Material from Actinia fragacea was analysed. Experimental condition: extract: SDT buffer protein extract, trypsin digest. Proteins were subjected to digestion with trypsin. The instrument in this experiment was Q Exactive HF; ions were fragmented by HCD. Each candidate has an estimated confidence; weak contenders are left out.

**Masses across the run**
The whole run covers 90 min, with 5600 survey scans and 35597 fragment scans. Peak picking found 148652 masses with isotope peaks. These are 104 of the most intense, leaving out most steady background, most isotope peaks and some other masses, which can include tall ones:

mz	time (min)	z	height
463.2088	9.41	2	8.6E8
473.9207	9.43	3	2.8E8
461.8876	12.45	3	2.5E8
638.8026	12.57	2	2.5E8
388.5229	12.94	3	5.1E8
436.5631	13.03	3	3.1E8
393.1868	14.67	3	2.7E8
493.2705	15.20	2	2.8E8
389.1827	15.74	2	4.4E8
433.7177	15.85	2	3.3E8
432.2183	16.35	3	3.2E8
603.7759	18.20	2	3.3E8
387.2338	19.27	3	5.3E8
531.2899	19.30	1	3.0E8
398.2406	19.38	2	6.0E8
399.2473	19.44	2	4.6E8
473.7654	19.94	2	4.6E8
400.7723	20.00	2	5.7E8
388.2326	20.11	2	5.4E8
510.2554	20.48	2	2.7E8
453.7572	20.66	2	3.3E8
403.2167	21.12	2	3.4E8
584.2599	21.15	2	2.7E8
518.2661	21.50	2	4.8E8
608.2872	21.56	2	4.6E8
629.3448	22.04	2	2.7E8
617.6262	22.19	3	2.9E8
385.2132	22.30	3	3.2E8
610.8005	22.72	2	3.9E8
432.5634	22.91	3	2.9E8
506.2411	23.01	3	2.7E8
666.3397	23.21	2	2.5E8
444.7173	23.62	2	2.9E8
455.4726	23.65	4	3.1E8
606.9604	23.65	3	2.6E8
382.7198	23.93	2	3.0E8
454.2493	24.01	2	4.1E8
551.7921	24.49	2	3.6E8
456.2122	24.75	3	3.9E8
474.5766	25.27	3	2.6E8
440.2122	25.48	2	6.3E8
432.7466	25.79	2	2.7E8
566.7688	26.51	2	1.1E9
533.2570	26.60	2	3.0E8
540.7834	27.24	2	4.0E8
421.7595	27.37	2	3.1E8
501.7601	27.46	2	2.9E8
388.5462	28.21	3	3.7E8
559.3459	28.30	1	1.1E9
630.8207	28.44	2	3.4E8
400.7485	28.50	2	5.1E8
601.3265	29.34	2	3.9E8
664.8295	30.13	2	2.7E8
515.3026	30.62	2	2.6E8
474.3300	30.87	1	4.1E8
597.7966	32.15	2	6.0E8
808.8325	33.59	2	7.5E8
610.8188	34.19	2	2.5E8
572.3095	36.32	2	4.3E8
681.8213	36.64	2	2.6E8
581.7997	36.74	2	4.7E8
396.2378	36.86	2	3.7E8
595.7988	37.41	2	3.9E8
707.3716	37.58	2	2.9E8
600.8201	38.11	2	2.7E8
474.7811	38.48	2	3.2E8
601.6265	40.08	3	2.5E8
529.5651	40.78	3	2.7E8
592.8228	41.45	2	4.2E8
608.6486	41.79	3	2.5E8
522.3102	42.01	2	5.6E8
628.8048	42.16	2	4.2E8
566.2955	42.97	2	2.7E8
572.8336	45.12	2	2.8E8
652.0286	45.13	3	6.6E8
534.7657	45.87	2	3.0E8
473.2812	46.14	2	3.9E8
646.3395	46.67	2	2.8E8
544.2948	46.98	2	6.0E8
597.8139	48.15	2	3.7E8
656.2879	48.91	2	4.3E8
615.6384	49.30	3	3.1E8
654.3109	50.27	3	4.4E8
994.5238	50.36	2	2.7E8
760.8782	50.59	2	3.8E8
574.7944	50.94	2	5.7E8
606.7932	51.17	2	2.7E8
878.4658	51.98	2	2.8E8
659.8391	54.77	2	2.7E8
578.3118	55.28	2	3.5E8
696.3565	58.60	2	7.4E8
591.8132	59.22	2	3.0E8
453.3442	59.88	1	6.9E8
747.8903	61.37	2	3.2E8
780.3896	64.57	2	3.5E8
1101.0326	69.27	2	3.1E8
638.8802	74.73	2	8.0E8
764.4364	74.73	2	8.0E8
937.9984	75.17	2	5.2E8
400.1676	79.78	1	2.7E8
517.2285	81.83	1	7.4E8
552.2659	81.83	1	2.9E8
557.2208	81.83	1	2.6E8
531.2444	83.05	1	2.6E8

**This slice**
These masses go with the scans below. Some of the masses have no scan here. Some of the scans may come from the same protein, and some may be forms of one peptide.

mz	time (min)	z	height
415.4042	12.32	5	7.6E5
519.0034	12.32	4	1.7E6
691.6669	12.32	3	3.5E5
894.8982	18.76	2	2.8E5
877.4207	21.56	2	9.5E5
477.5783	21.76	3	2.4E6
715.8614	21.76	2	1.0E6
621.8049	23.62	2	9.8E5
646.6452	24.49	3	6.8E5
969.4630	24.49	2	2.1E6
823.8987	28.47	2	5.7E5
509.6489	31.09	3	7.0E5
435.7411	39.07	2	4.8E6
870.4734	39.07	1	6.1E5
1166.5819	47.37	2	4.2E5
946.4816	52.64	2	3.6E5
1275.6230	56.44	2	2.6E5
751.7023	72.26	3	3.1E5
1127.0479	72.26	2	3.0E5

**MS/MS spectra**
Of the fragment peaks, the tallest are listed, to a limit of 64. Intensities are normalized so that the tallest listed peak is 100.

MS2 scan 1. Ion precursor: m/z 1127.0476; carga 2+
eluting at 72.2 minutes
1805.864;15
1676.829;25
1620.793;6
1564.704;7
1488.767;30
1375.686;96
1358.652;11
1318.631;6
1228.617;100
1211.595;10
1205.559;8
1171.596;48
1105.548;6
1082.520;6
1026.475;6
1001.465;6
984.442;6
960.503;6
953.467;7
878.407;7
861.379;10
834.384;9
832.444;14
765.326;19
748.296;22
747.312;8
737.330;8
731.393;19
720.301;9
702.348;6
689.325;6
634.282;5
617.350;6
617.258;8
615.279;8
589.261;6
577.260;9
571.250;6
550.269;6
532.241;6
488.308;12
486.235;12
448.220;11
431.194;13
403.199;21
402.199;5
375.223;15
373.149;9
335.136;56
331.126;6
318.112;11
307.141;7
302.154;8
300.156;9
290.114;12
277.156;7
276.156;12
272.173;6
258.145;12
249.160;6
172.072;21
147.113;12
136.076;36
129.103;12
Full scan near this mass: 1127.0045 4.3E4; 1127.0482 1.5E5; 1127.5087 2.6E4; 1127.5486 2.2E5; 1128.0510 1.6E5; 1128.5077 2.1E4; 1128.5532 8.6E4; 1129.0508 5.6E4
Interpreted peaks:
mz,ion
1228.617,y11
1375.686,y12
335.136,b3
1171.596,y10
136.076,Imm-Y
1488.767,y13
1676.829,y15
748.296,b7-NH3
172.072,b2
731.393,y6
765.326,b7
375.223,y3
1805.864,y16
832.444,y7
431.194,b4-NH3
258.145,y2-H2O
276.156,y2
488.308,y4
129.103,y1-H2O
147.113,y1
448.220,b4
318.112,b3-NH3
1358.652,y12-NH3
861.379,b8-NH3
1211.595,y11-NH3
577.260,b5
300.156,int. LEG
302.154,int. GMI
617.258,b6-NH3
747.312,b7-H2O
737.330,a7
307.141,a3
878.407,b8
277.156,int. YL
617.350,y5
249.160,int. YL-CO
960.503,y8
634.282,b6
Putative peptide: GNYLEGMIFGPNQTNELVEK
Confidence: 99%
Protein: Band 4.1-like protein 1 (LOC116288924, A0A6P8HGD4, Actinia tenebrosa)

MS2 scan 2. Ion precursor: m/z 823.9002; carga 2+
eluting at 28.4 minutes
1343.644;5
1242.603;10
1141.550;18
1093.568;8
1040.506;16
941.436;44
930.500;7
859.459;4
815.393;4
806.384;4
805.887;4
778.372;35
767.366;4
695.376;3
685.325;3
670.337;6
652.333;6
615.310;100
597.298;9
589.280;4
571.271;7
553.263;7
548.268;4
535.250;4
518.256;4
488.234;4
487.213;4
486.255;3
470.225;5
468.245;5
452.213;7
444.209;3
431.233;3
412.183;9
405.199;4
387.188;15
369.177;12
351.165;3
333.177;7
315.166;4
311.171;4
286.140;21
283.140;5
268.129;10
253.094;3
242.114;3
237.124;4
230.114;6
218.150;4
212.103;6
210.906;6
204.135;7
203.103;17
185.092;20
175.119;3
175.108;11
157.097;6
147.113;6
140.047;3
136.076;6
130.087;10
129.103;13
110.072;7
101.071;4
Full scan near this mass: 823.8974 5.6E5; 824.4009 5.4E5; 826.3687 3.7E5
Interpreted peaks:
mz,ion
615.310,y6
941.436,y8
778.372,y7
286.140,b3-H2O
185.092,b2-H2O
1141.550,y10
203.103,b2
1040.506,y9
387.188,b4-H2O
129.103,y1-H2O
175.108,a2
1242.603,y11
130.087,y1-NH3
412.183,int. PGQE
597.298,y6-H2O
333.177,y3
204.135,y2
136.076,Imm-Y
147.113,y1
1343.644,y12
283.140,int. PGQ
488.234,b5-H2O
589.280,b6-H2O
815.393,precursor-NH3^2
518.256,y5
101.071,Imm-Q
405.199,b4
315.166,y3-H2O
444.209,y4-NH3
Putative peptide: TTTTTTVYYPGQEGK
Confidence: 99%
Protein: Band 4.1-like protein 1 (LOC116288924, A0A6P8HGD4, Actinia tenebrosa)

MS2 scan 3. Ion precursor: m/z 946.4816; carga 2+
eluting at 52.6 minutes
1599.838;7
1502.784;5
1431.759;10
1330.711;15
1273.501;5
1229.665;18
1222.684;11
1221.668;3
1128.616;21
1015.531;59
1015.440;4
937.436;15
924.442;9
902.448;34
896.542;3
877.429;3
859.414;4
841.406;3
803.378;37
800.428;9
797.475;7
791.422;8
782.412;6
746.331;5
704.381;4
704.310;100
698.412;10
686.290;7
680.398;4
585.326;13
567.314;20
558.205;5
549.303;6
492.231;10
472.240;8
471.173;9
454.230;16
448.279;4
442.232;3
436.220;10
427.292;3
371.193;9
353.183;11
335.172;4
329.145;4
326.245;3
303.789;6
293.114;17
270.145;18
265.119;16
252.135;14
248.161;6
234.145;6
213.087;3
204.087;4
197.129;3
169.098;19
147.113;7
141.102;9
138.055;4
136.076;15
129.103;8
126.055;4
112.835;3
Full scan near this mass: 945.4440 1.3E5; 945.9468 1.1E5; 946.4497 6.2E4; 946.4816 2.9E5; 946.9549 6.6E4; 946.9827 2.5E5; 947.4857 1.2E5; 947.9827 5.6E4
Interpreted peaks:
mz,ion
704.310,y6
1015.531,y9
803.378,y7
902.448,y8
1128.616,y10
169.098,int. PA
270.145,int. PAT
1229.665,y11
293.114,b2
265.119,a2
136.076,Imm-Y
1330.711,y12
252.135,int. PAT-H2O
585.326,int. PATTTI
492.231,y4
1431.759,y13
141.102,int. PA-CO
471.173,int. PDEE
371.193,int. PATT
800.428,y15^2
129.103,y1-H2O
791.422,y15-H2O^2
472.240,int. PATTT
147.113,y1
1599.838,y15
234.145,y2
558.205,int. PDEES
1502.784,y14
746.331,b7-H2O
859.414,b8-H2O
877.429,b8
326.245,int. IIV
427.292,int. TIIV
197.129,int. VP
213.087,int. PD
Putative peptide: YEPATTTIIVVPDEESK
Confidence: 99%
Protein: Band 4.1-like protein 1 (LOC116288924, A0A6P8HGD4, Actinia tenebrosa)

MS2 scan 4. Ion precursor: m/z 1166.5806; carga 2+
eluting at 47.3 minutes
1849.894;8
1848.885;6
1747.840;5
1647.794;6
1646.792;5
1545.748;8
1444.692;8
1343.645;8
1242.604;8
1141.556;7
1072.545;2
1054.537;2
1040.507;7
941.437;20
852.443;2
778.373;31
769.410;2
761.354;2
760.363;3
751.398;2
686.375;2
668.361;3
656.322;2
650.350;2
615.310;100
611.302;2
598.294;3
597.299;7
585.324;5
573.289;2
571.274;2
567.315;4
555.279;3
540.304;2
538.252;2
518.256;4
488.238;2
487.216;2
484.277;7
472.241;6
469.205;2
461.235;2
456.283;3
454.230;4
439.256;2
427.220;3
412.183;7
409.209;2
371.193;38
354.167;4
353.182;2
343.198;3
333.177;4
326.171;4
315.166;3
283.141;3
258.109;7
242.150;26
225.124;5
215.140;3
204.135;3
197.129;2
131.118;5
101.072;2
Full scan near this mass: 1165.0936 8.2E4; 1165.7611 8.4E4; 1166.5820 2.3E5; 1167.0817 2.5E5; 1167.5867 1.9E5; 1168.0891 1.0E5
Against scan 2, this peptide measures about 685.36 Da heavier. Recurring here: that scan's y5, y6, y7, y8, y9, y10, y11 and y12.
Interpreted peaks:
mz,ion
615.310,y6
371.193,b3
778.373,y7
242.150,b2
941.437,y8
1545.748,y14
1242.604,y11
1849.894,y17 iso1
1343.645,y12
1444.692,y13
1040.507,y9
484.277,b4
412.183,int. PGQE
597.299,y6-H2O
258.109,int. QE
1141.556,y10
1848.885,y17
472.241,int. QEIT
1647.794,y15 iso1
1747.840,y16
1646.792,y15
585.324,b5
225.124,b2-NH3
518.256,y5
354.167,b3-NH3
567.315,b5-H2O
333.177,y3
668.361,b6-H2O
456.283,a4
215.140,int. IT
283.141,int. PGQ
204.135,y2
343.198,a3
315.166,y3-H2O
760.363,y7-H2O
769.410,b7-H2O
197.129,int. IT-H2O
761.354,y7-NH3
461.235,y4
353.182,b3-H2O
1072.545,b10-H2O
469.205,int. PGQEG
101.072,Imm-Q
686.375,b6
Putative peptide: LQEITTTTTTTTVYYPGQEGK
Confidence: 99%
Protein: Band 4.1-like protein 1 (LOC116288924, A0A6P8HGD4, Actinia tenebrosa)

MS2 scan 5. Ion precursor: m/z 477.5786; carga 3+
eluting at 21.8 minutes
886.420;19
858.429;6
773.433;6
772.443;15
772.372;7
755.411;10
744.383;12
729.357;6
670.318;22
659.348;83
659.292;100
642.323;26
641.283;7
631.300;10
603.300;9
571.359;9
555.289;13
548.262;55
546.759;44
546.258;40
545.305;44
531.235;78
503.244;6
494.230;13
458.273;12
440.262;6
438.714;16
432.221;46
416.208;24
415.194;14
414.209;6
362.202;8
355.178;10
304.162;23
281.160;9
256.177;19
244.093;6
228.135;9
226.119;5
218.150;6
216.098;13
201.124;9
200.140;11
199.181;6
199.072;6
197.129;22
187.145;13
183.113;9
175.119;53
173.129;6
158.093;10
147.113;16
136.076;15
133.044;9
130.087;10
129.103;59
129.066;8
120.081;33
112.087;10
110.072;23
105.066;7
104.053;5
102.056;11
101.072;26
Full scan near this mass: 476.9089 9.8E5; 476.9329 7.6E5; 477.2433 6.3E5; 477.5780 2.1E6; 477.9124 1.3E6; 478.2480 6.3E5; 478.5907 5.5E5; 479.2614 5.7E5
Interpreted peaks:
mz,ion
659.292,b5
659.348,y5
531.235,b4
175.119,y1
432.221,y3
545.305,y4
642.323,y5-NH3
101.072,Imm-Q
416.208,b3
304.162,y2
886.420,b7
256.177,b2
415.194,y3-NH3
216.098,int. DQ-CO
744.383,a6
102.056,Imm-E
200.140,int. LN-CO
158.093,y1-NH3
631.300,a5
112.087,Imm-R-NH3
755.411,y6-NH3
133.044,Imm-C(cam)
228.135,int. LN
772.372,b6
641.283,b5-H2O
503.244,a4
858.429,a7
244.093,int. DQ
414.209,y3-H2O
Putative peptide: RVC[Carbamidomethyl]DQLNIQER
Confidence: 99%
Protein: Band 4.1-like protein 1 (LOC116288924, A0A6P8HGD4, Actinia tenebrosa)

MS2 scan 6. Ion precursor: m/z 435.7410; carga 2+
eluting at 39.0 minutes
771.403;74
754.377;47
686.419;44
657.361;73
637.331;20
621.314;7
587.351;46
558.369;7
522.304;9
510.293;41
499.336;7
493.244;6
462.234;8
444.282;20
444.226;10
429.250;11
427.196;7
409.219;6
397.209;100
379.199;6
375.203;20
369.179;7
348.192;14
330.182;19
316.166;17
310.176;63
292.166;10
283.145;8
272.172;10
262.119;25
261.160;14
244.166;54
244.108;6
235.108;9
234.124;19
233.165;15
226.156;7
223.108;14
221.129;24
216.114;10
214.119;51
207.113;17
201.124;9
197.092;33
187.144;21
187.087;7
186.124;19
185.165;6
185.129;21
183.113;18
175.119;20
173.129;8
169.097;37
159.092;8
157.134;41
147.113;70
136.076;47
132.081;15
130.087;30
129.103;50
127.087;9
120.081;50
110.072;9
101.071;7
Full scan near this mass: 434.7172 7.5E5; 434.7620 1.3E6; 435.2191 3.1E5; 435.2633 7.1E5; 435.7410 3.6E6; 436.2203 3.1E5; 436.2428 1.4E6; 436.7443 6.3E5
Interpreted peaks:
mz,ion
397.209,y3
771.403,y6
657.361,y5
147.113,y1
310.176,y2
214.119,b2
120.081,Imm-F
129.103,y1-H2O
754.377,y6-NH3
136.076,Imm-Y
510.293,y4
197.092,b2-NH3
130.087,y1-NH3
262.119,int. NF
375.203,int. NFL
234.124,int. NF-CO
186.124,a2
330.182,int. FLS-H2O
183.113,int. LS-H2O
233.165,int. FL-CO
261.160,int. FL
348.192,int. FLS
292.166,y2-H2O
201.124,int. LS
462.234,int. NFLS
173.129,int. LS-CO
379.199,y3-H2O
Putative peptide: VNFLSYK
Confidence: 99%
Protein: Band 4.1-like protein 1 (LOC116288924, A0A6P8HGD4, Actinia tenebrosa)

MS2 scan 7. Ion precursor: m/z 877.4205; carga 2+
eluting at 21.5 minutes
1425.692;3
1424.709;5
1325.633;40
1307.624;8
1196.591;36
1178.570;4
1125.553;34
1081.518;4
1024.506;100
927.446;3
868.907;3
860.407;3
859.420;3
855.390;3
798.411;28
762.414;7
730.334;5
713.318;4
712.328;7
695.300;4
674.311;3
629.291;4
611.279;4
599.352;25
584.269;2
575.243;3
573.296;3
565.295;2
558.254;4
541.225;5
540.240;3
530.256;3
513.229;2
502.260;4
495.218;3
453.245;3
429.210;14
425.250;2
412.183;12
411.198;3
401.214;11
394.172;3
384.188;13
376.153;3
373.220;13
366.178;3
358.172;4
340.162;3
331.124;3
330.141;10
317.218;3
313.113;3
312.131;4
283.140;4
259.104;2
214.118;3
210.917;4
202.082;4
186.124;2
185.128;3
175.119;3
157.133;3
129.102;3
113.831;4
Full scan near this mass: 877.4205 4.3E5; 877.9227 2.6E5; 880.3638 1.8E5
Interpreted peaks:
mz,ion
1024.506,y9
1325.633,y12
1196.591,y11
1125.553,y10
798.411,y7
429.210,b5
373.220,y3
412.183,b5-NH3
401.214,a5
330.141,b4
1307.624,y12-H2O
712.328,b8-H2O
730.334,b8
1424.709,y13
541.225,b6-NH3
558.254,b6
312.131,b4-H2O
629.291,b7
611.279,b7-H2O
502.260,y4
202.082,int. SN
1178.570,y11-H2O
358.172,int. GSNV
540.240,b6-H2O
175.119,y1
313.113,b4-NH3
573.296,y5
411.198,b5-H2O
214.118,int. NV
927.446,y8
530.256,a6
868.907,precursor-NH3^2
259.104,int. GSN
186.124,int. NV-CO
Putative peptide: AGSNVEATPEPQAEPTR
Confidence: 99%
Protein: Band 4.1-like protein 1 (LOC116288924, A0A6P8HGD4, Actinia tenebrosa)

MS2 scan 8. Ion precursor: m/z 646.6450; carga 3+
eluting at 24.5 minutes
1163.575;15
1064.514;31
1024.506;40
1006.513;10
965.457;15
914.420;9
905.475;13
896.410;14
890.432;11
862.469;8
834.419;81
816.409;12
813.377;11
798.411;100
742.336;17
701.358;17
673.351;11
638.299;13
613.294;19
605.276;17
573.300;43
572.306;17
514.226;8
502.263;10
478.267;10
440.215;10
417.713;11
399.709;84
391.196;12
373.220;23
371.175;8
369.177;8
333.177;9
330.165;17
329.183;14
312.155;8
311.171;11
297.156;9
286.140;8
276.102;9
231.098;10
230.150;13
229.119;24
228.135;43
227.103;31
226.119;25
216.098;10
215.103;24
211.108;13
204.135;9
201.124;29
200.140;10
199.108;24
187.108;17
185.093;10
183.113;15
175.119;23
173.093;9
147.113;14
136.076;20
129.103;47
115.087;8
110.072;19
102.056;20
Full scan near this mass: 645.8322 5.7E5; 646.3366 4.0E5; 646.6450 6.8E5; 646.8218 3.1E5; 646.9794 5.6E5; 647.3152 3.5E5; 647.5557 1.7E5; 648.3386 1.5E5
Relative to scan 7, the neutral mass is about 184.09 Da heavier. Recurring here: scan 7's y1, y3, y4, y5, y7 and y9. Shifted by that mass: that scan's b4 to 514.226 (b6 here), b5 to 613.294 (b7 here), b6 to 742.336 (b8 here), b7 to 813.377 (b9 here), b8 to 914.420 (b10 here).
Interpreted peaks:
mz,ion
798.411,y7
399.709,y7^2
228.135,a3
573.300,y5
1024.506,y9
226.119,int. PAG
373.220,y3
175.119,y1
102.056,Imm-E
613.294,b7
742.336,b8
701.358,y6
896.410,b10-H2O
391.196,y7-NH3^2
813.377,b9
185.093,b2
216.098,int. AGS
502.263,y4
297.156,int. PQA
914.420,b10
514.226,b6
Putative peptide: SPAGSNVEATPEPQAEPTR
Confidence: 99%
Protein: Band 4.1-like protein 1 (LOC116288924, A0A6P8HGD4, Actinia tenebrosa)

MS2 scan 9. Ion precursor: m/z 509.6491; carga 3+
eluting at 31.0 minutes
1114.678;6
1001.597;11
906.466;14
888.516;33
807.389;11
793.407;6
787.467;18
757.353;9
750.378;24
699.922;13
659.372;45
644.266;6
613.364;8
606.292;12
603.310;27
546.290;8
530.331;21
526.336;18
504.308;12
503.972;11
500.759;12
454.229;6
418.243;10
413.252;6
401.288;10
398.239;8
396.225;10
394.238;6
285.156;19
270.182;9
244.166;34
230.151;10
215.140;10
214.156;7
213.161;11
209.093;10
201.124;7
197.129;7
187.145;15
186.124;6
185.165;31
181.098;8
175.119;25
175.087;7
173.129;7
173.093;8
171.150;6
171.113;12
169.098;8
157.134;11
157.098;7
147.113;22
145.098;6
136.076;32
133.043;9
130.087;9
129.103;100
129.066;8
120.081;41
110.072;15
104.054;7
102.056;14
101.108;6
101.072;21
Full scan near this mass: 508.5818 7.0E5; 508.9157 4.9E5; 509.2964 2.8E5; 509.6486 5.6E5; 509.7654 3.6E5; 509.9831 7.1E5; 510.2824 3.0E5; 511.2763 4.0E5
Interpreted peaks:
mz,ion
659.372,y5
888.516,y7
175.119,y1
530.331,y4
101.072,Imm-Q
285.156,int. GVQ
787.467,y6
526.336,b5
102.056,Imm-E
699.922,y12^2
504.308,precursor-NH3^3 iso1
503.972,precursor-NH3^3
1001.597,y8
396.225,b4-NH3
401.288,y3
613.364,y10-NH3^2
169.098,b2-NH3
398.239,int. GVQL
186.124,b2
1114.678,y9
101.108,a1
413.252,b4
394.238,y6^2
Putative peptide: KGVQLITKEELIR
Confidence: 99%
Protein: Band 4.1-like protein 1 (LOC116288924, A0A6P8HGD4, Actinia tenebrosa)
Likely co-fragmented peptide: IGVFGPTGSGK (2+), giving y1 147.113, b2 171.113, b3 270.182, y6 546.290, y7 603.310, y8 750.378, y10 906.466

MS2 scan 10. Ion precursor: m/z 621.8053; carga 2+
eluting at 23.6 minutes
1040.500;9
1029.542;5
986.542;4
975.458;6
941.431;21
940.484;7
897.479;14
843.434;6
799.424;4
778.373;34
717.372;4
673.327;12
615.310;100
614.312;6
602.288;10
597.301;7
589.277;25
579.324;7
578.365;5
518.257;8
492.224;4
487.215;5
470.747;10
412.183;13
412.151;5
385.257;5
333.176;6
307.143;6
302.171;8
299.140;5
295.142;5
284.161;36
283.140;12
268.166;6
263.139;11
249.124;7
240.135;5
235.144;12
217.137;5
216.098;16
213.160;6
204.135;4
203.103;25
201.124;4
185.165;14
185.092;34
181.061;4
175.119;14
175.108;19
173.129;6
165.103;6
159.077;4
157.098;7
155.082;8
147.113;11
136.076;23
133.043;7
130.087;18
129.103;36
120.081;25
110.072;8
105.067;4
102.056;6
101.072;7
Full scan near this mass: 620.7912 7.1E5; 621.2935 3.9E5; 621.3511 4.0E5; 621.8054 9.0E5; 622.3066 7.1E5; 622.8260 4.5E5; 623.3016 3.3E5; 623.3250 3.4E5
Compared with scan 2, this peptide measures about 404.19 Da lighter. Shared peaks include that scan's y1, y2, y3, y5, y6, y7, y8 and y9.
Interpreted peaks:
mz,ion
615.310,y6
129.103,y1-H2O
284.161,b3-H2O
778.373,y7
185.092,b2-H2O
203.103,b2
136.076,Imm-Y
941.431,y8
175.108,a2
130.087,y1-NH3
412.183,int. PGQE
283.140,int. PGQ
235.144,int. VY-CO
147.113,y1
263.139,int. VY
1040.500,y9
302.171,b3
518.257,y5
155.082,int. PG
101.072,Imm-Q
597.301,y6-H2O
102.056,Imm-E
173.129,int. TV-CO
333.176,y3
201.124,int. TV
204.135,y2
Putative peptide: TTVYYPGQEGK
Confidence: 99%
Protein: Band 4.1-like protein 1 (LOC116288924, A0A6P8HGD4, Actinia tenebrosa)

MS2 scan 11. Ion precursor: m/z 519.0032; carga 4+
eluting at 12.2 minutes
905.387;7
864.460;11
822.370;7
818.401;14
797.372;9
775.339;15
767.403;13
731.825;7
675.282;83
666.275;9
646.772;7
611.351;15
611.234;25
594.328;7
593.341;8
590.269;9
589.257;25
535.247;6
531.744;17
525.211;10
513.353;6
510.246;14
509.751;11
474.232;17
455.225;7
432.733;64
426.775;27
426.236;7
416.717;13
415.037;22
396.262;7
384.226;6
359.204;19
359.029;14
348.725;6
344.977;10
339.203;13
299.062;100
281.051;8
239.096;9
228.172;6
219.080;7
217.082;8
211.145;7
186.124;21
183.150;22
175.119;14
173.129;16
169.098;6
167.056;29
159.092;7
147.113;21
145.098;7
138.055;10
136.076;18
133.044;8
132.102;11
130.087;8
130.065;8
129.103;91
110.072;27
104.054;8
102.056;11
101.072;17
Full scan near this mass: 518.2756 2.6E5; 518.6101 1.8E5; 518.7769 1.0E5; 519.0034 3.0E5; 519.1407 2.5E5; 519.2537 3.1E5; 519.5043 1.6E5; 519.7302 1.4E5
Interpreted peaks:
mz,ion
129.103,y1-H2O
675.282,y11^2
589.257,y9^2
147.113,y1
186.124,b2
359.204,y5^2
474.232,y7^2
531.744,y8^2
101.072,Imm-Q
775.339,y13^2
611.351,b6
416.717,y6^2
339.203,int. PIQ
102.056,Imm-E
666.275,y11-H2O^2
130.087,y1-NH3
593.341,b6-H2O
646.772,y10^2
731.825,y12^2
594.328,b6-NH3
396.262,b4
426.236,int. PIQS
169.098,b2-NH3
Putative peptide: GKPIQSIGDDDDDEERRK
Confidence: 99%
Protein: Band 4.1-like protein 1 (LOC116288924, A0A6P8HGD4, Actinia tenebrosa)

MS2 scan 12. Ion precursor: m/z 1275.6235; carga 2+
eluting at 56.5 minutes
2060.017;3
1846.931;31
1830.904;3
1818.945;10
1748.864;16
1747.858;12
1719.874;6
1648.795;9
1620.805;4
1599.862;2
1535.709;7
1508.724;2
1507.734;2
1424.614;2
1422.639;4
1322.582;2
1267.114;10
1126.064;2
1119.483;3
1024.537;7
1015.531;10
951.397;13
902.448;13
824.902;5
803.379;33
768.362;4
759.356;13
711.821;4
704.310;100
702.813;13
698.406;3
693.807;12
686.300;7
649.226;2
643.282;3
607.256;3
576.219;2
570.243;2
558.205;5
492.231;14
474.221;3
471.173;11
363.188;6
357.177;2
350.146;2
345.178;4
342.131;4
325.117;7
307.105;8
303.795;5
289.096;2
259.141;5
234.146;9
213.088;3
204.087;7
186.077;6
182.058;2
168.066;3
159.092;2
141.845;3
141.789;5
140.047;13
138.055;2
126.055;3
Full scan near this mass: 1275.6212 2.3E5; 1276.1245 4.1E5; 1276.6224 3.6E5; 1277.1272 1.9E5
Against scan 3, the neutral mass is about 658.28 Da heavier. Shared peaks include scan 3's y2, y4, y6, y7, y8, y9 and y15. Moved by the same mass: that scan's b2 to 951.397 (b7 here), b8 to 1535.709 (b13 here).
Interpreted peaks:
mz,ion
704.310,y6
803.379,y7
1846.931,b16
1748.864,b15 iso1
492.231,y4
951.397,b7
902.448,y8
759.356,b13-H2O^2
702.813,b12-H2O^2
1747.858,b15
471.173,int. PDEE
1818.945,a16
1015.531,y9
1267.114,precursor-NH3^2
1648.795,b14
234.146,y2
1535.709,b13
1024.537,y18^2
686.300,y6-H2O
1719.874,a15
363.188,y3
824.902,b14^2
558.205,int. PDEES
342.131,int. PDE
345.178,y3-H2O
768.362,b13^2
1620.805,a14
711.821,b12^2
1422.639,b12
1119.483,b9
474.221,y4-H2O
607.256,y5
213.088,int. PD
1599.862,y15
159.092,Imm-W
Putative peptide: NWSDRYEPATTTIIVVPDEESK
Confidence: 99%
Protein: Band 4.1-like protein 1 (LOC116288924, A0A6P8HGD4, Actinia tenebrosa)

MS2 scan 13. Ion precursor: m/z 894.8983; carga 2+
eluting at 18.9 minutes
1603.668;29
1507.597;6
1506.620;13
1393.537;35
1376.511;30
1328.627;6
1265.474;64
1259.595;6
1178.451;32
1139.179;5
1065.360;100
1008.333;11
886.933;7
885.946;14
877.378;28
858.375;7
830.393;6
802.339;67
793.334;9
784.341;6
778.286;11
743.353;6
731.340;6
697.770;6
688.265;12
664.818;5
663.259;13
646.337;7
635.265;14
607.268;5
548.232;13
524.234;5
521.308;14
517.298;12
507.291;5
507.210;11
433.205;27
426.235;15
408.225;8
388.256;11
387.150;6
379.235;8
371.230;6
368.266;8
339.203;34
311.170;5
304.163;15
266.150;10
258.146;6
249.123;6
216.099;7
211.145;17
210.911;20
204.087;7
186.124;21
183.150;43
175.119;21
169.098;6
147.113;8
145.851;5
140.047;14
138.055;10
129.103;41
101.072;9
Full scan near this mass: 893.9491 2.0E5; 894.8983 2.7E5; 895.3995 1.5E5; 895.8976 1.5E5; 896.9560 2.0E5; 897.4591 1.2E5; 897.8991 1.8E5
Interpreted peaks:
mz,ion
1065.360,y9
802.339,y14^2
1265.474,y11
183.150,int. PI-CO
1393.537,y12
339.203,int. PIQ
1178.451,y10
1376.511,y12-NH3
1603.668,y14
433.205,y3
186.124,b2
175.119,y1
211.145,int. PI
304.163,y2
426.235,int. PIQS
548.232,y4
663.259,y5
1506.620,y13
688.265,y12-H2O^2
778.286,y6
1008.333,y8
266.150,b3-NH3
793.334,y14-H2O^2
101.072,Imm-Q
379.235,b4-NH3
216.099,int. QS
169.098,b2-NH3
258.146,int. SIG
507.291,b5-NH3
Putative peptide: GKPIQSIGDDDDDEER
Confidence: 99%
Protein: Band 4.1-like protein 1 (LOC116288924, A0A6P8HGD4, Actinia tenebrosa)

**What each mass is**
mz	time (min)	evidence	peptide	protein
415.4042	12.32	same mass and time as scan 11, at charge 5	GKPIQSIGDDDDDEERRK	Band 4.1-like protein 1 (A0A6P8HGD4)
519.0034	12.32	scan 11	GKPIQSIGDDDDDEERRK	Band 4.1-like protein 1 (A0A6P8HGD4)
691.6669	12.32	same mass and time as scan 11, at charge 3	GKPIQSIGDDDDDEERRK	Band 4.1-like protein 1 (A0A6P8HGD4)
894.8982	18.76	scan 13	GKPIQSIGDDDDDEER	Band 4.1-like protein 1 (A0A6P8HGD4)
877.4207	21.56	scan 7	AGSNVEATPEPQAEPTR	Band 4.1-like protein 1 (A0A6P8HGD4)
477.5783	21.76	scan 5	RVC[Carbamidomethyl]DQLNIQER	Band 4.1-like protein 1 (A0A6P8HGD4)
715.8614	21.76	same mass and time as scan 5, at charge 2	RVC[Carbamidomethyl]DQLNIQER	Band 4.1-like protein 1 (A0A6P8HGD4)
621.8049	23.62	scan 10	TTVYYPGQEGK	Band 4.1-like protein 1 (A0A6P8HGD4)
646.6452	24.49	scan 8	SPAGSNVEATPEPQAEPTR	Band 4.1-like protein 1 (A0A6P8HGD4)
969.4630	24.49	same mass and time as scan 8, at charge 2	SPAGSNVEATPEPQAEPTR	Band 4.1-like protein 1 (A0A6P8HGD4)
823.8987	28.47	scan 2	TTTTTTVYYPGQEGK	Band 4.1-like protein 1 (A0A6P8HGD4)
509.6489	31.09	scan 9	KGVQLITKEELIR	Band 4.1-like protein 1 (A0A6P8HGD4)
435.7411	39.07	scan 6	VNFLSYK	Band 4.1-like protein 1 (A0A6P8HGD4)
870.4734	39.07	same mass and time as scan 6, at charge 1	VNFLSYK	Band 4.1-like protein 1 (A0A6P8HGD4)
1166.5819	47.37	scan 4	LQEITTTTTTTTVYYPGQEGK	Band 4.1-like protein 1 (A0A6P8HGD4)
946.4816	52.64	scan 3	YEPATTTIIVVPDEESK	Band 4.1-like protein 1 (A0A6P8HGD4)
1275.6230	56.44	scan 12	NWSDRYEPATTTIIVVPDEESK	Band 4.1-like protein 1 (A0A6P8HGD4)
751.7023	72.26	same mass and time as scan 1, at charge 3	GNYLEGMIFGPNQTNELVEK	Band 4.1-like protein 1 (A0A6P8HGD4)
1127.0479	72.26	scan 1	GNYLEGMIFGPNQTNELVEK	Band 4.1-like protein 1 (A0A6P8HGD4)

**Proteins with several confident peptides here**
- Scans 1, 2, 3, 4, 5, 6, 7, 8, 9, 10, 11, 12 and 13: 13 peptides of Band 4.1-like protein 1 (LOC116288924, A0A6P8HGD4, Actinia tenebrosa). These scans cover residues 57-67, 165-184, 255-261, 358-379, 432-452, 605-622, 634-646 and 649-667 of its 938 residues.